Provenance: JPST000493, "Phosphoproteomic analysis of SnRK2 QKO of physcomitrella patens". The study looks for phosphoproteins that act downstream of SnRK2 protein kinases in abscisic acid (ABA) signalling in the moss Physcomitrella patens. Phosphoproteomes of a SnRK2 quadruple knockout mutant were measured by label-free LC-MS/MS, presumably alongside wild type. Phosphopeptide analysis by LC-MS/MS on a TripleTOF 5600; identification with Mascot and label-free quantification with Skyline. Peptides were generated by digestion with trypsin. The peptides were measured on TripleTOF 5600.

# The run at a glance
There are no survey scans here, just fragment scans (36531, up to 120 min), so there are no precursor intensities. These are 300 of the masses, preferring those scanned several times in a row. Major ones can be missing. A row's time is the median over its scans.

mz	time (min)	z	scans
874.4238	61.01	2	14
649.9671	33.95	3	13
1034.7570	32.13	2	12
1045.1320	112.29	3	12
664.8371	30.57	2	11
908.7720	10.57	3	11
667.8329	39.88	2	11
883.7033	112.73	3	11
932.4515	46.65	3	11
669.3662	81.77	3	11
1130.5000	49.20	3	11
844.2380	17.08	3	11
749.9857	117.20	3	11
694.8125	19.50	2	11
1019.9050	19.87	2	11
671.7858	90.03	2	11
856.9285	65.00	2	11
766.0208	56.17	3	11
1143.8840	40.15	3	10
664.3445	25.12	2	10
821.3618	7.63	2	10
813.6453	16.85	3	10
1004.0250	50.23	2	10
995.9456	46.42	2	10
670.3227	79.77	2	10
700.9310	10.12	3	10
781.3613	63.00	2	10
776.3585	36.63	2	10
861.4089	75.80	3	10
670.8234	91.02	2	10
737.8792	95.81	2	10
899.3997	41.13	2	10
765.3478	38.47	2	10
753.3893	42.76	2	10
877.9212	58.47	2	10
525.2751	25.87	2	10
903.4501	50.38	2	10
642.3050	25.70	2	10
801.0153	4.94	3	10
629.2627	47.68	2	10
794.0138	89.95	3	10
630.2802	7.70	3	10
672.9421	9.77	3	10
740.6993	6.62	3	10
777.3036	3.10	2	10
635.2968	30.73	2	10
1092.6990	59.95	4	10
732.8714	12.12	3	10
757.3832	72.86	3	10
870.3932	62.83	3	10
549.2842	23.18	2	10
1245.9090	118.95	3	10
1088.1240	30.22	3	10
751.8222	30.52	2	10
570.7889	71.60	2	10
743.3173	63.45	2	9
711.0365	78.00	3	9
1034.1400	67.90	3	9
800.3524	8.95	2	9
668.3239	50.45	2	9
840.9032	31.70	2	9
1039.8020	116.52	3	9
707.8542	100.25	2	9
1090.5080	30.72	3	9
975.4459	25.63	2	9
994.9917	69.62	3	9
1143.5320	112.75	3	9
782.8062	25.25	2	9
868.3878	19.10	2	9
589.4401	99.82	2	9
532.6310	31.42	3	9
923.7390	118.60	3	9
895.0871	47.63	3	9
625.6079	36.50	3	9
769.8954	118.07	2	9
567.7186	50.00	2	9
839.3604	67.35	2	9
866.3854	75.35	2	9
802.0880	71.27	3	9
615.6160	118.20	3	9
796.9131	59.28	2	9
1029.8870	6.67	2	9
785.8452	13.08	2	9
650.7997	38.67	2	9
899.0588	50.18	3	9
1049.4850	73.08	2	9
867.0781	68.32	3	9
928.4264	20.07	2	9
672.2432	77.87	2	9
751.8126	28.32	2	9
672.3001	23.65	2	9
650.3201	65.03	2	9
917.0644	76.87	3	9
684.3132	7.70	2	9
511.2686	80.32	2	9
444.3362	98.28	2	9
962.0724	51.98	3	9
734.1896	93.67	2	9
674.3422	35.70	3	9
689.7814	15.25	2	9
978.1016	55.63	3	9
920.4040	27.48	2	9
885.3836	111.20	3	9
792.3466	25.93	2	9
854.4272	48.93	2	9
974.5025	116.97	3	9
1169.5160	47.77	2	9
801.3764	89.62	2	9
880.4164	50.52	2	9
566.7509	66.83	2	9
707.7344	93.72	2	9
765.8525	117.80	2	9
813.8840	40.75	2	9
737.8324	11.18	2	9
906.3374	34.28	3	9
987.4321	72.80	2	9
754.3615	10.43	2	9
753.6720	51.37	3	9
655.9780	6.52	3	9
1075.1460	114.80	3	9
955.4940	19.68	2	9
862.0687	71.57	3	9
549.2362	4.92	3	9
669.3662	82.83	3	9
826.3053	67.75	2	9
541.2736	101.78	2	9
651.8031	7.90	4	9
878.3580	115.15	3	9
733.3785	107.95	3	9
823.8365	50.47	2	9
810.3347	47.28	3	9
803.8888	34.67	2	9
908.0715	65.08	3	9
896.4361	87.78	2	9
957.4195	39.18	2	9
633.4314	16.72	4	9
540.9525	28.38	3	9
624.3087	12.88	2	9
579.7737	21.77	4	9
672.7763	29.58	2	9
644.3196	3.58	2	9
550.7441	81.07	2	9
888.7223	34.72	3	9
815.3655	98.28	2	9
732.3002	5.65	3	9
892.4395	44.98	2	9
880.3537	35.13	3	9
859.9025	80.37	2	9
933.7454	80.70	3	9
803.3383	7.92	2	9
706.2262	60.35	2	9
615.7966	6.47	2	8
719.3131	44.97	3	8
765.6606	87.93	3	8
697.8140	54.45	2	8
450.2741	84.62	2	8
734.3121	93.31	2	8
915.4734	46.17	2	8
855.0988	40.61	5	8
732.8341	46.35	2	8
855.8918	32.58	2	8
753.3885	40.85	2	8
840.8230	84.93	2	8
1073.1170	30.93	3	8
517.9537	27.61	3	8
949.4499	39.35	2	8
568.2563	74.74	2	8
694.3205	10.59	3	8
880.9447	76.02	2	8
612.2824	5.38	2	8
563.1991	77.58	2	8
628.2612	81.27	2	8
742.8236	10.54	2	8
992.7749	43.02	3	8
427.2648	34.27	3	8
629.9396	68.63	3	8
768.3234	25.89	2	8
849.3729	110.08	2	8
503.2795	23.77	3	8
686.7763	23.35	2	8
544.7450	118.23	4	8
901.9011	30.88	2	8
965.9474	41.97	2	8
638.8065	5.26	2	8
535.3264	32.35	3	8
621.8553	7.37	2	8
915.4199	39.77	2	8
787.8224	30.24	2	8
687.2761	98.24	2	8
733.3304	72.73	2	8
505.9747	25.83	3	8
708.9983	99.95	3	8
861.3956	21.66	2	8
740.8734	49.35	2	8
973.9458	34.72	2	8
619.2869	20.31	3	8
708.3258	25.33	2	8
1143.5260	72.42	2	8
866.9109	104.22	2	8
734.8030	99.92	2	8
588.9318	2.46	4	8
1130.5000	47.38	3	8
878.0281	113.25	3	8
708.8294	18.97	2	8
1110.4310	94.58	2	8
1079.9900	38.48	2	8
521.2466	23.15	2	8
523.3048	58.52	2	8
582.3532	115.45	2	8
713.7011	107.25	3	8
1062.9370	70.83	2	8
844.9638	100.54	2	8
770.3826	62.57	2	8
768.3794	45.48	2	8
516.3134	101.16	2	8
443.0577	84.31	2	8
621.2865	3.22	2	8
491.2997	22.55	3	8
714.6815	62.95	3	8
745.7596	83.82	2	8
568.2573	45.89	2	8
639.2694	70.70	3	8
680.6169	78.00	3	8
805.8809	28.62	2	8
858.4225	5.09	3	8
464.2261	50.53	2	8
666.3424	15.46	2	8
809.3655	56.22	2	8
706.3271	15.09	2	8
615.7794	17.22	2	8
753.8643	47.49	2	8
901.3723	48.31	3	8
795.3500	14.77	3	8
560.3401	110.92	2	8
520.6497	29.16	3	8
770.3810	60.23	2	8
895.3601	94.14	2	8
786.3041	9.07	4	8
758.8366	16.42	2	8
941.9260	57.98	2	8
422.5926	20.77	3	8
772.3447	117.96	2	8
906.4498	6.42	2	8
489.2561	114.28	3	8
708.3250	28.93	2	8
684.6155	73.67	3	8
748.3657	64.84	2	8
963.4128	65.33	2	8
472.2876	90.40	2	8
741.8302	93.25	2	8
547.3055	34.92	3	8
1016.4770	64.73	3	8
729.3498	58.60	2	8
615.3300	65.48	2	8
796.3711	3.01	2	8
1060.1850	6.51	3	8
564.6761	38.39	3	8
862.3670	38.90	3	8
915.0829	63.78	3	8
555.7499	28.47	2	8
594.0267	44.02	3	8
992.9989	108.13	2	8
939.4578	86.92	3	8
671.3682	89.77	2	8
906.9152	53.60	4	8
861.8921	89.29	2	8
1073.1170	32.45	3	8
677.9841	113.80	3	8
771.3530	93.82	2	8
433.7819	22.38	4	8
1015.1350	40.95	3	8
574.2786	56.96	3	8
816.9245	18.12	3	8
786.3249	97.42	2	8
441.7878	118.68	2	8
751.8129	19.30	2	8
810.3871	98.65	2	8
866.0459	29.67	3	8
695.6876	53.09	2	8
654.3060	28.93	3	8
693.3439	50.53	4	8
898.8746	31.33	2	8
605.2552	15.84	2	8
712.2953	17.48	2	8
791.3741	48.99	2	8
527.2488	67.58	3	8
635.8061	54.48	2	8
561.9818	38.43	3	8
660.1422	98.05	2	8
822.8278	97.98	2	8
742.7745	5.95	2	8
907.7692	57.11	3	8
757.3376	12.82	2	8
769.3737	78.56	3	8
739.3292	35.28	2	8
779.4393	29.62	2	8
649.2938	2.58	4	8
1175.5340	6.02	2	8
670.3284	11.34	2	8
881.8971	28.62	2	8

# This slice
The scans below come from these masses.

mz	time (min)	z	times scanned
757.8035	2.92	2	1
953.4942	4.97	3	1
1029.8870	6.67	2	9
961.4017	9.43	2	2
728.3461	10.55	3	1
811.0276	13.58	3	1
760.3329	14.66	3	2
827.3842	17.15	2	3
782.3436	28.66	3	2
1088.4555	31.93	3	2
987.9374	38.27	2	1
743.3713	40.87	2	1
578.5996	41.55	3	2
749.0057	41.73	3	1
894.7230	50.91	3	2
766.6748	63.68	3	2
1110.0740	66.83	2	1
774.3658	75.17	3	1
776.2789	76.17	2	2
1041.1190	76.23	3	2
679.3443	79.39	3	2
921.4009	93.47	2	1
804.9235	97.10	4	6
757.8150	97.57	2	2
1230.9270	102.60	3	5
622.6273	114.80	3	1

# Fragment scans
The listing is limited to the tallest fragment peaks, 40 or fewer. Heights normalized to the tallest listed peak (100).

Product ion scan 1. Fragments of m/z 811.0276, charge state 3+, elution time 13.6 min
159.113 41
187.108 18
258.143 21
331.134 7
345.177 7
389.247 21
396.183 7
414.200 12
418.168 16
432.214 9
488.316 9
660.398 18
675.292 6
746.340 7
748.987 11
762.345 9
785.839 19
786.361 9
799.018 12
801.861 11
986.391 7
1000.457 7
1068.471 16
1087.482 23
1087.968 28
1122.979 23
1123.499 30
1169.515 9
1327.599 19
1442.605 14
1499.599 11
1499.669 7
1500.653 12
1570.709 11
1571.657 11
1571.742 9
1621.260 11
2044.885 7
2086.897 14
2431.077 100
Best match: SVASSTNDVAGDGTTC(+305.07)ATVLTR
Match probability: 90%
Alternatives: -
Fragment annotation:
2431.077 → precursor
159.113 → a2
1087.482 → y19(2+)
1122.979 → y20(2+)
389.247 → y3
258.143 → b3
785.839 → y13(2+)
1327.599 → y10
187.108 → b2
660.398 → y6
1068.471 → y7
1442.605 → y11
2086.897 → y18
414.200 → b5-18
1570.709 → y13
432.214 → b5
488.316 → y4
1169.515 → y8
1499.669 → y12
345.177 → b4
1000.457 → y17(2+)

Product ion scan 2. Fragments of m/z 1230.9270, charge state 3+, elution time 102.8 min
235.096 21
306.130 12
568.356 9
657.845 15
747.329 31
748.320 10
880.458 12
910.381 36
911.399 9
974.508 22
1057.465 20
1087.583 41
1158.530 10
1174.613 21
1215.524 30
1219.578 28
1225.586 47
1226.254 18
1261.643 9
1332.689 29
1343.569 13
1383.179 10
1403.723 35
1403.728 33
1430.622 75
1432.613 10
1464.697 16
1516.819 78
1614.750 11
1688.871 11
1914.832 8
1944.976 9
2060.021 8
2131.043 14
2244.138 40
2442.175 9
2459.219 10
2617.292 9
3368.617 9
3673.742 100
Best match: unknown

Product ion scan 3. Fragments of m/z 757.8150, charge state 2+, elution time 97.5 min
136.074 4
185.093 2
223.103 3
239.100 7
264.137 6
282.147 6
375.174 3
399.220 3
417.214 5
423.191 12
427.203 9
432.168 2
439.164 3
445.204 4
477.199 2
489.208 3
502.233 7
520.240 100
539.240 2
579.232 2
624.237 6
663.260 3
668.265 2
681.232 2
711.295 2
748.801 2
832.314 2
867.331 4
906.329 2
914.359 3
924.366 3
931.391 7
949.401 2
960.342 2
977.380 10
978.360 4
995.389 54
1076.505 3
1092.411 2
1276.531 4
Best match: M(+15.99)YQGGAGGEGAPPSYG
Match probability: 90%
Alternatives: -
Fragment annotation:
520.240 → y5
995.389 → b11
423.191 → y4
977.380 → b11-18
931.391 → b11-64
239.100 → y2
502.233 → y5-18
282.147 → int PPS
624.237 → b6
264.137 → int PPS-18
978.360 → b11-17
136.074 → Y immonium
867.331 → b9
1276.531 → b14
489.208 → b5-64
924.366 → b10
439.164 → b3
663.260 → b7-18
748.801 → precursor-18(2+)
185.093 → int PS
906.329 → b10-18

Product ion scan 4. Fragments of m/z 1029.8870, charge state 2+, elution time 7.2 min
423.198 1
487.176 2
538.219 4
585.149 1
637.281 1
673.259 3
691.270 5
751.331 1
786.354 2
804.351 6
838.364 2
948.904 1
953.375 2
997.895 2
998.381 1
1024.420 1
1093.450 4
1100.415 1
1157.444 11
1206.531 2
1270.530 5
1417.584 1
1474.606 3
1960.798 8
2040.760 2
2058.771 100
Best match: GSGS(+79.97)TDGFIGM(+15.99)DSNVDM(+15.99)EK
Match probability: 45%
Alternatives: GS(+79.97)GSTDGFIGM(+15.99)DSNVDM(+15.99)EK, 40%; GSGST(+79.97)DGFIGM(+15.99)DSNVDM(+15.99)EK, 15%
Fragment annotation for the first candidate:
2058.771 → precursor
1157.444 → y10
804.351 → b9-98
1270.530 → y11
691.270 → b8-98
538.219 → y4
1474.606 → y13
953.375 → y8
1206.531 → y11-64
838.364 → y7
487.176 → b6-98
585.149 → b6
1100.415 → y9
1417.584 → y12
423.198 → y3
637.281 → y5
751.331 → y6

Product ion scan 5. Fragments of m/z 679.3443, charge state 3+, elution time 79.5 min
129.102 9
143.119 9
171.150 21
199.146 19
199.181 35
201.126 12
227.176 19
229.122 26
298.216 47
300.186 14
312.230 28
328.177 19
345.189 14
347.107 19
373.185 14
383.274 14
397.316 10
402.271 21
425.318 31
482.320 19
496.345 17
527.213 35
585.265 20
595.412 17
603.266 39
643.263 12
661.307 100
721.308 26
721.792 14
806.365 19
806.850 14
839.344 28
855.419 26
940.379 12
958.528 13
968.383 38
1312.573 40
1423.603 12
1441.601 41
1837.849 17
Best match: VVLIAVPGAFTPTC(+305.07)SQK
Match probability: 20%
Alternatives: VVLLAVPGAFTPTC(+305.07)SQK, 20%
Fragment annotation for the first candidate:
1441.601 → y11
968.383 → y6
425.318 → b4
312.230 → b3
721.308 → y11(2+)
171.150 → a2
806.365 → y13(2+)
199.146 → b2
496.345 → b5
1837.849 → y15
595.412 → b6
373.185 → int PGAF
1423.603 → y11-18
397.316 → a4
129.102 → y1-18

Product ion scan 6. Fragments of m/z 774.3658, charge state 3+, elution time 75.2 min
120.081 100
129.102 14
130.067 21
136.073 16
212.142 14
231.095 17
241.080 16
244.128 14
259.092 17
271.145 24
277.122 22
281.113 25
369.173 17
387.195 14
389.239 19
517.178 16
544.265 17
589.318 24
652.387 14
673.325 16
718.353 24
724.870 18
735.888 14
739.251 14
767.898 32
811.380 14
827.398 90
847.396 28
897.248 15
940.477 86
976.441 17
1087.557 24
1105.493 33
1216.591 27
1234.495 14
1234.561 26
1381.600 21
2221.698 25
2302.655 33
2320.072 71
Best match: DRLVNNDLFEEEEEEALEK
Match probability: 99%
Alternatives: -
Fragment annotation:
120.081 → F immonium
827.398 → b7
940.477 → b8
1105.493 → y9
847.396 → y7
1216.591 → b10
1087.557 → b9
589.318 → y5
718.353 → y6
130.067 → y2-17(2+)
1381.600 → y11
389.239 → y3
976.441 → y8
231.095 → int EE-28
259.092 → int EE
241.080 → int EE-18
673.325 → b11(2+)
517.178 → int EEEE
129.102 → y1-18

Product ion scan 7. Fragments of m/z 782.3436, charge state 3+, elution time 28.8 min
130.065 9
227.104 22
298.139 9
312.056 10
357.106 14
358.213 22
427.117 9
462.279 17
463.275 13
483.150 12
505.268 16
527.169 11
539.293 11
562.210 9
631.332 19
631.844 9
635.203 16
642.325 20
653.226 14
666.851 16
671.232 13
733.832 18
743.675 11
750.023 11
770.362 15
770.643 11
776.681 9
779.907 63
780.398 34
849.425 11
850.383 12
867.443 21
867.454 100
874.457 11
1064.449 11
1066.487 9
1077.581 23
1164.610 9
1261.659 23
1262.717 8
Best match: GS(+79.97)SGDDSTPEAPSPIPQHFGPGK
Match probability: 30%
Alternatives: GSS(+79.97)GDDSTPEAPSPIPQHFGPGK, 25%; GSSGDDST(+79.97)PEAPSPIPQHFGPGK, 20%; GSSGDDS(+79.97)TPEAPSPIPQHFGPGK, 15%
Fragment annotation for the first candidate:
779.907 → y15(2+)
1261.659 → y12
1077.581 → y10
358.213 → y4
867.443 → y8
642.325 → y6
631.332 → y12(2+)
505.268 → y5
666.851 → y13(2+)
539.293 → y10(2+)
312.056 → b3
1164.610 → y11
298.139 → int PEA

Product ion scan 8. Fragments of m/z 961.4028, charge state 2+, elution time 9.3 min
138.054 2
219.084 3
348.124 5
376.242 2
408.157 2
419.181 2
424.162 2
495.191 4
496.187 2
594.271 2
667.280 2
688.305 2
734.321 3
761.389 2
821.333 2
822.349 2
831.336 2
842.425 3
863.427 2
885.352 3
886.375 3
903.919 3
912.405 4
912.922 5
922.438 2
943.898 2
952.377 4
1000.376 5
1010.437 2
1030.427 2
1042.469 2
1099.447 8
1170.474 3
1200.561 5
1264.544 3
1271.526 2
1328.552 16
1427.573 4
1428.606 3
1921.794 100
Best match: AM(+15.99)EFVGTAVDAM(+31.99)TMEDR
Match probability: 45%
Alternatives: AM(+15.99)EFVGTAVDAMTM(+31.99)EDR, 40%
Fragment annotation for the first candidate:
1328.552 → y12
1099.447 → y9
1000.376 → y8
348.124 → b3
495.191 → b4
1170.474 → y10
734.321 → b7-18
885.352 → y7
922.438 → b9
1271.526 → b12

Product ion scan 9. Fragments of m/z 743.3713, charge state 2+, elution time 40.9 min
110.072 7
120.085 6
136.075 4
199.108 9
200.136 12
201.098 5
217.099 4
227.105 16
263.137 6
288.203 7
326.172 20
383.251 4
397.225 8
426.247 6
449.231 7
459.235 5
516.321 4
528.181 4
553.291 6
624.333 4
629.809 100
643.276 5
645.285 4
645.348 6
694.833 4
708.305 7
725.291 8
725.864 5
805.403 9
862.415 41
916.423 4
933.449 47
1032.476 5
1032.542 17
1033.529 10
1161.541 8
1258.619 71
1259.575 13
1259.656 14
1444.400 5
Best match: NLPEVAGC(+57.02)EVELR
Match probability: 99%
Alternatives: -
Fragment annotation:
629.809 → y11(2+)
1258.619 → y11
933.449 → y8
862.415 → y7
326.172 → int PEV
227.105 → int PE
200.136 → a2
199.108 → int PE-28
1161.541 → y10
288.203 → y2
553.291 → b5
645.348 → y5
624.333 → b6
916.423 → y8-17
516.321 → y4

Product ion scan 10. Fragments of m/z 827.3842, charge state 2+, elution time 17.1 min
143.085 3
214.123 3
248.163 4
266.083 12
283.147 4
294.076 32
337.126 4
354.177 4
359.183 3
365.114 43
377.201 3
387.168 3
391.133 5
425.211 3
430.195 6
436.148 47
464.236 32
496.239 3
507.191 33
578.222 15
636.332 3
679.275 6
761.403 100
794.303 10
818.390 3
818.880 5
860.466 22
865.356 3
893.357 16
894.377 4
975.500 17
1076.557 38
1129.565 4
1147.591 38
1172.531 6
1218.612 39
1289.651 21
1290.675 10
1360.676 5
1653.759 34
Best match: unassigned

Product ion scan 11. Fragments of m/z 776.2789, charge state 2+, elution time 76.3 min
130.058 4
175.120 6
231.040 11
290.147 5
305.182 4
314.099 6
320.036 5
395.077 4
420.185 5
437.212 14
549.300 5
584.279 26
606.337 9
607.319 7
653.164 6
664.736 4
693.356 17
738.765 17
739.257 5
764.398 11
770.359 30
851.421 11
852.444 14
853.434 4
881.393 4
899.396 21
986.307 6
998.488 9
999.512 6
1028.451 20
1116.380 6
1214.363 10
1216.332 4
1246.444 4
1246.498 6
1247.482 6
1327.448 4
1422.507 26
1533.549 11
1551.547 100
Best match: DC(+305.07)EEWFFDR
Match probability: 90%
Alternatives: -
Fragment annotation:
1551.547 → precursor
770.359 → y5
584.279 → y4
899.396 → y6
1028.451 → y7
437.212 → y3
175.120 → y1
653.164 → b3
420.185 → y3-17
290.147 → y2
881.393 → y6-18

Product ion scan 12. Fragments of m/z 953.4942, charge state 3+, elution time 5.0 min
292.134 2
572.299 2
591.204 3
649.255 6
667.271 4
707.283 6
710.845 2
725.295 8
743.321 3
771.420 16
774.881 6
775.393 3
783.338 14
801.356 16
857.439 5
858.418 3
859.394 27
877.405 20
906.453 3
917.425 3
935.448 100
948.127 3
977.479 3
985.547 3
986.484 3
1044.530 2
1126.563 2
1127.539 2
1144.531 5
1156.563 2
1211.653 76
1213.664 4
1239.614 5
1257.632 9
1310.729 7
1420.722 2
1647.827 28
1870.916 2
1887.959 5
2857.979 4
Best match: KGAESVEGVEASLYQVPETLPEEVLGK
Match probability: 90%
Alternatives: -
Fragment annotation:
1211.653 → y11
1647.827 → b16
771.420 → y7
1257.632 → b13
1310.729 → y12
774.881 → b15(2+)
1239.614 → b13-18
1144.531 → b12
857.439 → b9
986.484 → b10
985.547 → y9
1127.539 → b12-17
572.299 → b6
710.845 → b14(2+)
1044.530 → b20(2+)
1420.722 → b14

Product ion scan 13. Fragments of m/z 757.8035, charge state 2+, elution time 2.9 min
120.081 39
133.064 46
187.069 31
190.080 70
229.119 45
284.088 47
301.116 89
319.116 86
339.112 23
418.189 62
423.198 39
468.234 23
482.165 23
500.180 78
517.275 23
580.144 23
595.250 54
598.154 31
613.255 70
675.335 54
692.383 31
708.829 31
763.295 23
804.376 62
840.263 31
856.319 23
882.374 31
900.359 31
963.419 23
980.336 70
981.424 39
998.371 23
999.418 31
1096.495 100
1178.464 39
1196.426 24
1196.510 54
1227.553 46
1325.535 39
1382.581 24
Best match: DGGGS(+79.97)GSIEGTVVEGN
Match probability: 75%
Alternatives: DGGGSGS(+79.97)IEGTVVEGN, 10%
Fragment annotation for the first candidate:
301.116 → y3-18
500.180 → b7-98
190.080 → y2
613.255 → b8-98
980.336 → b11-18
804.376 → y8
418.189 → y4
675.335 → y7
1227.553 → b14-98
229.119 → int VE
1325.535 → b14
1178.464 → b13-18
900.359 → b11-98
598.154 → b7
708.829 → precursor-98(2+)
840.263 → b9
580.144 → b7-18

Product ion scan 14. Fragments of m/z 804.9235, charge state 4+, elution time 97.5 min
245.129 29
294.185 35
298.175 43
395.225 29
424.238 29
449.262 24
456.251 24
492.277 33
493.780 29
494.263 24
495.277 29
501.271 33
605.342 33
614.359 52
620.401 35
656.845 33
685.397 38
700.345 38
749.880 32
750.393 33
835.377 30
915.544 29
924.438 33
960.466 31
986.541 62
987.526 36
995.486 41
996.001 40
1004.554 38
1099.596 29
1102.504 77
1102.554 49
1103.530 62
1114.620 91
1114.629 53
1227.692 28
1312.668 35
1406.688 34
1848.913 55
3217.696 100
Best match: KPPPVTPPTQAIAADSFVSPLPGIHSISS(+79.97)PK
Match probability: 60%
Alternatives: KPPPVTPPTQAIAADSFVSPLPGIHSIS(+79.97)SPK, 20%; KPPPVTPPTQAIAADSFVSPLPGIHS(+79.97)ISSPK, 15%
Fragment annotation for the first candidate:
1114.629 → b11
614.359 → b12(2+)
298.175 → int PVT
995.486 → y19(2+)
700.345 → y13(2+)
685.397 → b14(2+)
1004.554 → y10-98
1312.668 → y12
605.342 → b12-18(2+)
656.845 → y12(2+)
924.438 → y17(2+)
749.880 → y14(2+)
835.377 → y7
915.544 → b9
1227.692 → b12
449.262 → b9-18(2+)

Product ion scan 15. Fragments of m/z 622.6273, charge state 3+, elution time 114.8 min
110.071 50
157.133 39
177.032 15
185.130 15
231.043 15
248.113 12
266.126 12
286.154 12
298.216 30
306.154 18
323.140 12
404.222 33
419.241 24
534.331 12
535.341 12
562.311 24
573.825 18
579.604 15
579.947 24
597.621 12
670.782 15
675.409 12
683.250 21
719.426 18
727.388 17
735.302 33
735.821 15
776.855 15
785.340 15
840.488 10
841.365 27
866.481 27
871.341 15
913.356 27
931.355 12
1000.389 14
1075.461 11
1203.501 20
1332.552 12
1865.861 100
Best match: AIIVHGAGFSTC(+305.07)TQR
Match probability: 85%
Alternatives: -
Fragment annotation:
110.071 → H immonium
157.133 → a2
404.222 → y3
735.302 → y11(2+)
298.216 → b3
841.365 → y13(2+)
866.481 → b9
913.356 → y5
719.426 → b8
185.130 → b2
1000.389 → y6
1332.552 → y10
266.126 → int HGA
286.154 → y2-17
534.331 → b5

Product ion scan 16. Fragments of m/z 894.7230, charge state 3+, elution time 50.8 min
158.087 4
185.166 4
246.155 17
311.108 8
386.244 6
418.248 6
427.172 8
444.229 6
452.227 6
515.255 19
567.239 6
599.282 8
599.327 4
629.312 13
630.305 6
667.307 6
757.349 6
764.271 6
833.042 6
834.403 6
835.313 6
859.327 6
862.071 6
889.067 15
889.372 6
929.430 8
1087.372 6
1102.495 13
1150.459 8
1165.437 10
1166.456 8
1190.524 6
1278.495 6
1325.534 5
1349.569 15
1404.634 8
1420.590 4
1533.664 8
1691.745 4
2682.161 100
Best match: NATNM(+15.99)TDQVSALAALC(+305.07)QNPGDAR
Match probability: 40%
Alternatives: -
Fragment annotation:
2682.161 → precursor
515.255 → y5
246.155 → y2
1349.569 → y10
629.312 → y6
1165.437 → y8
1404.634 → b14
1533.664 → y12
1278.495 → y9
757.349 → y7
764.271 → int LC(+305.07)QN
1420.590 → y11
1691.745 → y14

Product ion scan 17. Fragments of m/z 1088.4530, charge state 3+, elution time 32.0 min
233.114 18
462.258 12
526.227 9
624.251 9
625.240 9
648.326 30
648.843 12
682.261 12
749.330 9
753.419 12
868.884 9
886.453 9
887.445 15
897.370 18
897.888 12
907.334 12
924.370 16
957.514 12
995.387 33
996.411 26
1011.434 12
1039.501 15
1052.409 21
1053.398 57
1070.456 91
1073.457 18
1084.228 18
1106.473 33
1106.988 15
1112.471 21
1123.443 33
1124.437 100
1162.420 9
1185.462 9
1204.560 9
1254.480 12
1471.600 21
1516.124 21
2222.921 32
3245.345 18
Best match: M(+15.99)YQGGAGGGEGAAPSYGGTDS(+79.97)PPSGAGPKIEEVD picked at isotope +1
Match probability: 35%
Alternatives: M(+15.99)YQGGAGGGEGAAPSY(+79.97)GGTDSPPSGAGPKIEEVD picked at isotope +1, 10%; M(+15.99)YQ(+0.98)GGAGGGEGAAPS(+79.97)YGGTDSPPSGAGPKIEEVD, 5%
Fragment annotation for the first candidate:
1070.456 → y21(2+)
1123.443 → b13
648.326 → y13(2+)
1052.409 → b12
233.114 → y2
907.334 → b10-17
624.251 → b6
886.453 → y8

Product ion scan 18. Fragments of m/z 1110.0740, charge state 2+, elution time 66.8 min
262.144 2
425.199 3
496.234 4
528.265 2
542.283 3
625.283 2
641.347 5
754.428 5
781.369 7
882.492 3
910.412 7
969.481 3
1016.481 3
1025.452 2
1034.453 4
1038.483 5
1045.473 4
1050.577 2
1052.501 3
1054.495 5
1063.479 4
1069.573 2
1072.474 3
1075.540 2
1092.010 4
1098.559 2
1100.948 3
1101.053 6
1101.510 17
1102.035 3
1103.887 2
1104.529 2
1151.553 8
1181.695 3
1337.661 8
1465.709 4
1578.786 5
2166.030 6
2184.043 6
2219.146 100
Best match: IGELEVLQSVLQEGVEAYDK
Match probability: 99%
Alternatives: -
Fragment annotation:
2219.146 → precursor
1151.553 → y10
1337.661 → y12
781.369 → y7
910.412 → y8
1101.053 → precursor-18(2+)
1038.483 → y9
641.347 → b6
1578.786 → y14
754.428 → b7
1465.709 → y13
496.234 → y4
425.199 → y3
882.492 → b8
1181.695 → b11
542.283 → b5
1050.577 → b10-18
625.283 → y5
262.144 → y2

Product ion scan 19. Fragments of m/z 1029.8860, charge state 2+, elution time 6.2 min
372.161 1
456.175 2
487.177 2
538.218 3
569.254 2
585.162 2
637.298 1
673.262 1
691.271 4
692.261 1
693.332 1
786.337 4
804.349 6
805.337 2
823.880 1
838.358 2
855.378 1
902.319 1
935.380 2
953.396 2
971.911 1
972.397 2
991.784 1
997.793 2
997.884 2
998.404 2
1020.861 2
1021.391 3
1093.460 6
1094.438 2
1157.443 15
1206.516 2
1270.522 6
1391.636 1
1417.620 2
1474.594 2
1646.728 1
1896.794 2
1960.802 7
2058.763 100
Best match: GSGS(+79.97)TDGFIGM(+15.99)DSNVDM(+15.99)EK
Match probability: 40%
Alternatives: GS(+79.97)GSTDGFIGM(+15.99)DSNVDM(+15.99)EK, 30%; GSGST(+79.97)DGFIGM(+15.99)DSNVDM(+15.99)EK, 15%
Fragment annotation for the first candidate:
2058.763 → precursor
1157.443 → y10
804.349 → b9-98
1270.522 → y11
691.271 → b8-98
538.218 → y4
1021.391 → precursor-17(2+)
585.162 → b6
953.396 → y8
838.358 → y7
935.380 → y8-18
487.177 → b6-98
997.884 → precursor-64(2+)
1474.594 → y13
1417.620 → y12
902.319 → b9
637.298 → y5

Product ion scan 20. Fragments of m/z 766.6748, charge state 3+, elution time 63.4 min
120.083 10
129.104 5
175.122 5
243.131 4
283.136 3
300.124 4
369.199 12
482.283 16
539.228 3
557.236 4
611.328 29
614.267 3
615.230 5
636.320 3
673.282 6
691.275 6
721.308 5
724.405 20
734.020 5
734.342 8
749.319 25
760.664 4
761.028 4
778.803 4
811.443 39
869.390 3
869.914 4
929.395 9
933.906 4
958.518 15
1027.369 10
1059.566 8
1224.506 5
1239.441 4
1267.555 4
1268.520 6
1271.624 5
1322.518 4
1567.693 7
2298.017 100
Best match: VSDS(+79.97)WKEDPDTFSIELGHR
Match probability: 55%
Alternatives: VS(+79.97)DSWKEDPDTFSIELGHR, 40%
Fragment annotation for the first candidate:
2298.017 → precursor
811.443 → y7
611.328 → y5
724.405 → y6
482.283 → y4
958.518 → y8
369.199 → y3
120.083 → F immonium
1027.369 → b8
929.395 → b8-98
1059.566 → y9
1271.624 → y11
734.020 → precursor-98(3+)
175.122 → y1
778.803 → b13-18(2+)
760.664 → precursor-18(3+)
1239.441 → b10
557.236 → b5-98
1322.518 → b11-18
636.320 → y11(2+)

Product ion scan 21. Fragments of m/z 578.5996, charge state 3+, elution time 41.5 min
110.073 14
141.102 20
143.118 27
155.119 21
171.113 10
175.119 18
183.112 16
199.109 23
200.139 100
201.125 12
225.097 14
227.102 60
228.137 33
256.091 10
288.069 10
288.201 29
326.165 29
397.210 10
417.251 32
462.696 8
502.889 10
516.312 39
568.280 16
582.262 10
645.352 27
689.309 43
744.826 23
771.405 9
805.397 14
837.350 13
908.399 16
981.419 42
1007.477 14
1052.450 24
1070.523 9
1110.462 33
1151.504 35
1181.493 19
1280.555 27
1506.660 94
Relative to scan 9, the neutral mass is about 248.05 Da heavier. Shared peaks include scan 9's y2, y4 and y5. Shifted by that mass: that scan's y7 to 1110.462, y8 to 1181.493, y11 to 1506.660.
Best match: NLPEVAGC(+305.07)EVELR
Match probability: 85%
Alternatives: -
Fragment annotation:
200.139 → a2
1506.660 → y11
227.102 → int PE
516.312 → y4
228.137 → b2
1110.462 → y7
417.251 → y3
288.201 → y2
143.118 → int VA-28
1280.555 → y9
645.352 → y5
199.109 → int PE-28
744.826 → y11-18(2+)
1181.493 → y8
175.119 → y1
171.113 → int VA
502.889 → y11(3+)
397.210 → int PEVA

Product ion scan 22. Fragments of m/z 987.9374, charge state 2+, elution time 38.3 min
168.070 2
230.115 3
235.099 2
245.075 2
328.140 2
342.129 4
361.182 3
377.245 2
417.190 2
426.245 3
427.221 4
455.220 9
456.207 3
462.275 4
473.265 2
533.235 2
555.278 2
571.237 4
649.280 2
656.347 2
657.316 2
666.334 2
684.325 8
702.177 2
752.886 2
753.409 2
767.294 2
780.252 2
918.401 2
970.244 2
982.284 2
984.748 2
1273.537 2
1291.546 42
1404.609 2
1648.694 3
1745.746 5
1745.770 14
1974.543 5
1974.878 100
Best match: TQPDEIPEFGAAADGDADR
Match probability: 90%
Alternatives: -
Fragment annotation:
1974.878 → precursor
1291.546 → y13
1745.770 → y17
684.325 → b6
571.237 → b5
342.129 → int PDE
230.115 → b2
1648.694 → y16
361.182 → y3
533.235 → y5
918.401 → y10
1273.537 → y13-18

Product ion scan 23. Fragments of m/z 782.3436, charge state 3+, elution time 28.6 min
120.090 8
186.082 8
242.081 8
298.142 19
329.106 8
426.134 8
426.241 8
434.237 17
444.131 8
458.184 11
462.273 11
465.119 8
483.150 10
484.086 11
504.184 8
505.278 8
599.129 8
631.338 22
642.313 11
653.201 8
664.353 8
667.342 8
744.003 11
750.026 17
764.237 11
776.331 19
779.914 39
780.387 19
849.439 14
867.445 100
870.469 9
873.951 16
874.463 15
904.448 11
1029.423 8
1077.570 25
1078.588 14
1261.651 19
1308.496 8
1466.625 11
Best match: GSS(+79.97)GDDSTPEAPSPIPQHFGPGK
Match probability: 45%
Alternatives: GS(+79.97)SGDDSTPEAPSPIPQHFGPGK, 40%
Fragment annotation for the first candidate:
867.445 → y8
779.914 → y15(2+)
1077.570 → y10
631.338 → y12(2+)
1261.651 → y12
776.331 → precursor-18(3+)
298.142 → int PEA
873.951 → y17(2+)
505.278 → y5
599.129 → b6

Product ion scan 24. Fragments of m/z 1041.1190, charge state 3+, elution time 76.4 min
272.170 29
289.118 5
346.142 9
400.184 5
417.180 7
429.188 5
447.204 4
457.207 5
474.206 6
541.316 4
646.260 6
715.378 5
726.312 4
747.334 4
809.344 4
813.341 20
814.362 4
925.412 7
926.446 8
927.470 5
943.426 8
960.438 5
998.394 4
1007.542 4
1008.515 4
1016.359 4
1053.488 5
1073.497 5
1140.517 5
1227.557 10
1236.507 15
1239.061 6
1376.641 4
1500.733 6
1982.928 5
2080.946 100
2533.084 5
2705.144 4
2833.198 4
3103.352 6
Best match: (+42.01)-M(+15.99)VGAGDGPSGEGYPSSASASASDVLSSSS(+79.97)LPR
Match probability: 40%
Alternatives: (+42.01)-M(+15.99)VGAGDGPSGEGYPSSASASASDVLSSS(+79.97)SLPR, 40%; (+42.01)-M(+15.99)VGAGDGPSGEGYPSSASASASDVLSS(+79.97)SSLPR, 5%
Fragment annotation for the first candidate:
272.170 → y2
813.341 → y7
1236.507 → b13
1227.557 → y11
346.142 → b3
926.446 → y8
943.426 → y19(2+)
417.180 → b4
646.260 → b7
474.206 → b5
2533.084 → y26
289.118 → b2
1053.488 → y21(2+)
715.378 → y7-98
1140.517 → y10
541.316 → y5-98
2705.144 → y28
2833.198 → y30
726.312 → y6
998.394 → b11-18

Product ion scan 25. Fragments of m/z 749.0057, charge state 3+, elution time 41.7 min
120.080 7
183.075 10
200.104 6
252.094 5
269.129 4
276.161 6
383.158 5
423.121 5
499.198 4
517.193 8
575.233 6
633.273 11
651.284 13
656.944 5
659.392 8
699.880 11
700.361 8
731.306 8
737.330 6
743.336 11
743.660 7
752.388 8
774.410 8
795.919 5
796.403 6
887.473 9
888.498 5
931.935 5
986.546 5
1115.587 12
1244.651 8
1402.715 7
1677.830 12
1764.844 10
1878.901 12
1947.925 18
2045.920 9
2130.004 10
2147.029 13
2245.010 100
Best match: AQS(+79.97)NSSSTSAEEVLDRVQEK
Match probability: 65%
Alternatives: AQSNS(+79.97)SSTSAEEVLDRVQEK, 25%; AQSNSS(+79.97)STSAEEVLDRVQEK, 5%; AQSNSSS(+79.97)TSAEEVLDRVQEK, 5%
Fragment annotation for the first candidate:
2245.010 → precursor
1947.925 → y18-98
1878.901 → y17
1115.587 → y9
1677.830 → y15
743.336 → precursor-17(3+)
1764.844 → y16
183.075 → b2-17
2045.920 → y18
1244.651 → y10
659.392 → y5
752.388 → y13(2+)
774.410 → y6
1402.715 → y12
200.104 → b2
986.546 → y8
269.129 → b3-98

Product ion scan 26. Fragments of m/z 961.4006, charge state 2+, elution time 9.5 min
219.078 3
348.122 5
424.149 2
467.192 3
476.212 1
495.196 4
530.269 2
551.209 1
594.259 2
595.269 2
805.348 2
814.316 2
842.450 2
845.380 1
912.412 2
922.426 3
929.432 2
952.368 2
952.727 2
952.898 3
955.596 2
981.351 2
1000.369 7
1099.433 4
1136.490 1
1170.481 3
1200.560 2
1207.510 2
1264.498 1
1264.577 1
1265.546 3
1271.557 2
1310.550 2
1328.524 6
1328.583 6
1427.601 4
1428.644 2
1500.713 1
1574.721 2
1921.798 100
Best match: AM(+15.99)EFVGTAVDAMTM(+31.99)EDR
Match probability: 45%
Alternatives: AM(+15.99)EFVGTAVDAM(+31.99)TMEDR, 45%
Fragment annotation for the first candidate:
1921.798 → precursor
1000.369 → y8
1328.524 → y12
348.122 → b3
495.196 → b4
1099.433 → y9
1427.601 → y13
219.078 → b2
952.898 → precursor-17(2+)
1170.481 → y10
922.426 → b9
467.192 → a4
814.316 → y6
594.259 → b5
805.348 → b8-18
1310.550 → y12-18

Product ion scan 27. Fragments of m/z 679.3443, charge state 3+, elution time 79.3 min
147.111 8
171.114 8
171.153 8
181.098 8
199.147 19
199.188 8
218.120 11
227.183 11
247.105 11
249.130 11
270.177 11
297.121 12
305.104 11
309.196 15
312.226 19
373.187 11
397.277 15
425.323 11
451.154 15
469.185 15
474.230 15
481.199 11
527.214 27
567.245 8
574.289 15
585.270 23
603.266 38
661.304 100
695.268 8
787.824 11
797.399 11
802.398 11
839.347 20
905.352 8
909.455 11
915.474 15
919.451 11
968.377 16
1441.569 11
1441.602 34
Best match: VVLIAVPGAFTPTC(+305.07)SQK
Match probability: 20%
Alternatives: VVLLAVPGAFTPTC(+305.07)SQK, 20%
Fragment annotation for the first candidate:
1441.602 → y11
199.147 → b2
312.226 → b3
968.377 → y6
919.451 → y15(2+)
147.111 → y1

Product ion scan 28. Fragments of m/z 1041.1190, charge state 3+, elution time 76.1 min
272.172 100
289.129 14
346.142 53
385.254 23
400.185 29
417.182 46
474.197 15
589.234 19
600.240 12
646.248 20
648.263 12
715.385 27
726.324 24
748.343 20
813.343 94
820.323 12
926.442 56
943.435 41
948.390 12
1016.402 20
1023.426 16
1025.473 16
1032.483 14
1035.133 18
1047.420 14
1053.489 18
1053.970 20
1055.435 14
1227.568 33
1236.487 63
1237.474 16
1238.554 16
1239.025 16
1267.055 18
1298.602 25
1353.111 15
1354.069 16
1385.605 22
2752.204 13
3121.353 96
Best match: (+42.01)-M(+15.99)VGAGDGPSGEGYPSSASASASDVLSSSS(+79.97)LPR
Match probability: 35%
Alternatives: (+42.01)-M(+15.99)VGAGDGPSGEGYPSSASASASDVLSSS(+79.97)SLPR, 30%; (+42.01)-M(+15.99)VGAGDGPSGEGYPSSASASASDVLSS(+79.97)SSLPR, 20%
Fragment annotation for the first candidate:
272.172 → y2
3121.353 → precursor
813.343 → y7
1236.487 → b13
926.442 → y8
346.142 → b3
417.182 → b4
943.435 → y19(2+)
1227.568 → y11
715.385 → y7-98
1298.602 → y12
726.324 → y6
385.254 → y3
1385.605 → y13
1016.402 → b11
646.248 → b7
589.234 → b6
1053.489 → y21(2+)
1267.055 → y26(2+)
1238.554 → y25(2+)
474.197 → b5
2752.204 → b30-98

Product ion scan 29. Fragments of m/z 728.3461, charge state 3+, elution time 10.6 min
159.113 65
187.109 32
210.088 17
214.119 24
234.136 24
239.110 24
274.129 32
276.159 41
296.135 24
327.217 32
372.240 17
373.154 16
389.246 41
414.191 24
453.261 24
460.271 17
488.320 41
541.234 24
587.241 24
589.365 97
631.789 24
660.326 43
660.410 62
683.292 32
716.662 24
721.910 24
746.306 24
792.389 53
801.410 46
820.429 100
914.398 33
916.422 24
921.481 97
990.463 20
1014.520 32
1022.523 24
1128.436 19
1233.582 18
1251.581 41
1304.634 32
Relative to scan 1, the neutral mass is about 248.04 Da lighter. Recurring here: that scan's b2, y3, y4 and y6. Moved by the same mass: that scan's y7 to 820.429, y8 to 921.481.
Best match: SVASSTNDVAGDGTTC(+57.02)ATVLTR
Match probability: 90%
Alternatives: -
Fragment annotation:
820.429 → y7
589.365 → y5
921.481 → y8
159.113 → a2
660.410 → y6
389.246 → y3
488.320 → y4
1251.581 → y12
187.109 → b2
1304.634 → y13-18
414.191 → b5-18
1022.523 → y9
990.463 → y20-17(2+)
1233.582 → y12-18

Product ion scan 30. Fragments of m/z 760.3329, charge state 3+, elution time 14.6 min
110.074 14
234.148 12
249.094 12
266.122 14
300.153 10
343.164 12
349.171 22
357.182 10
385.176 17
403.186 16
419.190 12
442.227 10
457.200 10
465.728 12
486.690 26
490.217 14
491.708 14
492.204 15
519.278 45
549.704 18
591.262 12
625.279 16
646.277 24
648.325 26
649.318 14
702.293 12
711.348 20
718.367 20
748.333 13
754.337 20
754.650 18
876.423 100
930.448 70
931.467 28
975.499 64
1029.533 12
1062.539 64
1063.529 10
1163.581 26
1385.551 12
Best match: HQHSSS(+79.97)LDGSTSVDIEGLDSK
Match probability: 50%
Alternatives: HQHSS(+79.97)SLDGSTSVDIEGLDSK, 30%; HQHSSSLDGS(+79.97)TSVDIEGLDSK, 10%; HQHS(+79.97)SSLDGSTSVDIEGLDSK, 5%
Fragment annotation for the first candidate:
876.423 → y8
975.499 → y9
1062.539 → y10
519.278 → y5
1163.581 → y11
486.690 → b8(2+)
648.325 → y6
646.277 → b6-98
349.171 → y3
754.337 → precursor-18(3+)
754.650 → precursor-17(3+)
549.704 → b10-18(2+)
385.176 → b3-18
403.186 → b3
266.122 → b2
490.217 → b4
702.293 → b13(2+)
234.148 → y2
249.094 → b2-17
1385.551 → b13-18

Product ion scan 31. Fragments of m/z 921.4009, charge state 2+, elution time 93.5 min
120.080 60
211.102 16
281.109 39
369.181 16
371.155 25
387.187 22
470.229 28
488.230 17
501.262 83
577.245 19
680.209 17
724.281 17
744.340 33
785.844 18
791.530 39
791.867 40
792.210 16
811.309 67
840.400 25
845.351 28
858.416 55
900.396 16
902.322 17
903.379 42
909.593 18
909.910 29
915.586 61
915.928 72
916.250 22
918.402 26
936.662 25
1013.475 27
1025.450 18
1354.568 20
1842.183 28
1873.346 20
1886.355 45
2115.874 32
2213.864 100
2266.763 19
Best match: DVSSVAEETISM(+15.99)GSDGEL
Match probability: 90%
Alternatives: -
Fragment annotation:
811.309 → y8
470.229 → b5-18
1013.475 → b10-18
918.402 → b9
371.155 → b4-18
387.187 → int SVAE
1354.568 → y13
577.245 → y6
1025.450 → y10
488.230 → b5
724.281 → y7
900.396 → b9-18

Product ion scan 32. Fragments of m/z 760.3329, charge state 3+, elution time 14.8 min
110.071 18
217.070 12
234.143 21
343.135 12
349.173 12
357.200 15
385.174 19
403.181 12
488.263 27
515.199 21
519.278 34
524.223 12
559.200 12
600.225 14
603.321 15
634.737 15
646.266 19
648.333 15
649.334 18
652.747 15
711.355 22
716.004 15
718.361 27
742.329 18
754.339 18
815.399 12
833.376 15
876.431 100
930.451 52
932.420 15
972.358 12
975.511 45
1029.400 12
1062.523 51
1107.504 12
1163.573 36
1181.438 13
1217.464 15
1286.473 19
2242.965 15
Best match: HQHSSS(+79.97)LDGSTSVDIEGLDSK
Match probability: 40%
Alternatives: HQHS(+79.97)SSLDGSTSVDIEGLDSK, 35%; HQHSS(+79.97)SLDGSTSVDIEGLDSK, 20%
Fragment annotation for the first candidate:
876.431 → y8
1062.523 → y10
975.511 → y9
1163.573 → y11
519.278 → y5
488.263 → y9(2+)
234.143 → y2
515.199 → b9(2+)
385.174 → b3-18
1286.473 → b12-18
646.266 → b6-98
754.339 → precursor-18(3+)
110.071 → H immonium
648.333 → y6
652.747 → b12(2+)
1217.464 → b11
600.225 → b11-18(2+)
349.173 → y3
403.181 → b3
972.358 → b8

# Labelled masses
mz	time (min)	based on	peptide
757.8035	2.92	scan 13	DGGGS(+79.97)GSIEGTVVEGN (site uncertain)
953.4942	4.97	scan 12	KGAESVEGVEASLYQVPETLPEEVLGK
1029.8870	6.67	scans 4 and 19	GSGS(+79.97)TDGFIGM(+15.99)DSNVDM(+15.99)EK (site uncertain)
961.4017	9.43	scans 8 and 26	AM(+15.99)EFVGTAVDAM(+31.99)TMEDR (site uncertain)
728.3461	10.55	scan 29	SVASSTNDVAGDGTTC(+57.02)ATVLTR
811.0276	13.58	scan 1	SVASSTNDVAGDGTTC(+305.07)ATVLTR
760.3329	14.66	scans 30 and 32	HQHSSS(+79.97)LDGSTSVDIEGLDSK (site uncertain)
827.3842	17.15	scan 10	not assigned
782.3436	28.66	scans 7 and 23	GSS(+79.97)GDDSTPEAPSPIPQHFGPGK (only a guess)
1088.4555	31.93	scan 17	M(+15.99)YQGGAGGGEGAAPSYGGTDS(+79.97)PPSGAGPKIEEVD picked at isotope +1 (only a guess)
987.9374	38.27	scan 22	TQPDEIPEFGAAADGDADR
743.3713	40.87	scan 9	NLPEVAGC(+57.02)EVELR
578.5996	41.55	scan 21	NLPEVAGC(+305.07)EVELR
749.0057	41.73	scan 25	AQS(+79.97)NSSSTSAEEVLDRVQEK (site uncertain)
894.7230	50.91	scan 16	NATNM(+15.99)TDQVSALAALC(+305.07)QNPGDAR (only a guess)
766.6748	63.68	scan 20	VSDS(+79.97)WKEDPDTFSIELGHR (site uncertain)
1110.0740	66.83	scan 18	IGELEVLQSVLQEGVEAYDK
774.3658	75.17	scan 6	DRLVNNDLFEEEEEEALEK
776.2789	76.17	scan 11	DC(+305.07)EEWFFDR
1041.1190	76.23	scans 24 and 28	(+42.01)-M(+15.99)VGAGDGPSGEGYPSSASASASDVLSSSS(+79.97)LPR (site uncertain)
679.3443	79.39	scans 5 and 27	VVLIAVPGAFTPTC(+305.07)SQK (only a guess)
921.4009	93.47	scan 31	DVSSVAEETISM(+15.99)GSDGEL
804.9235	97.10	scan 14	KPPPVTPPTQAIAADSFVSPLPGIHSISS(+79.97)PK (site uncertain)
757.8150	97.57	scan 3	M(+15.99)YQGGAGGEGAPPSYG
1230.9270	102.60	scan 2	not assigned
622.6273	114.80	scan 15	AIIVHGAGFSTC(+305.07)TQR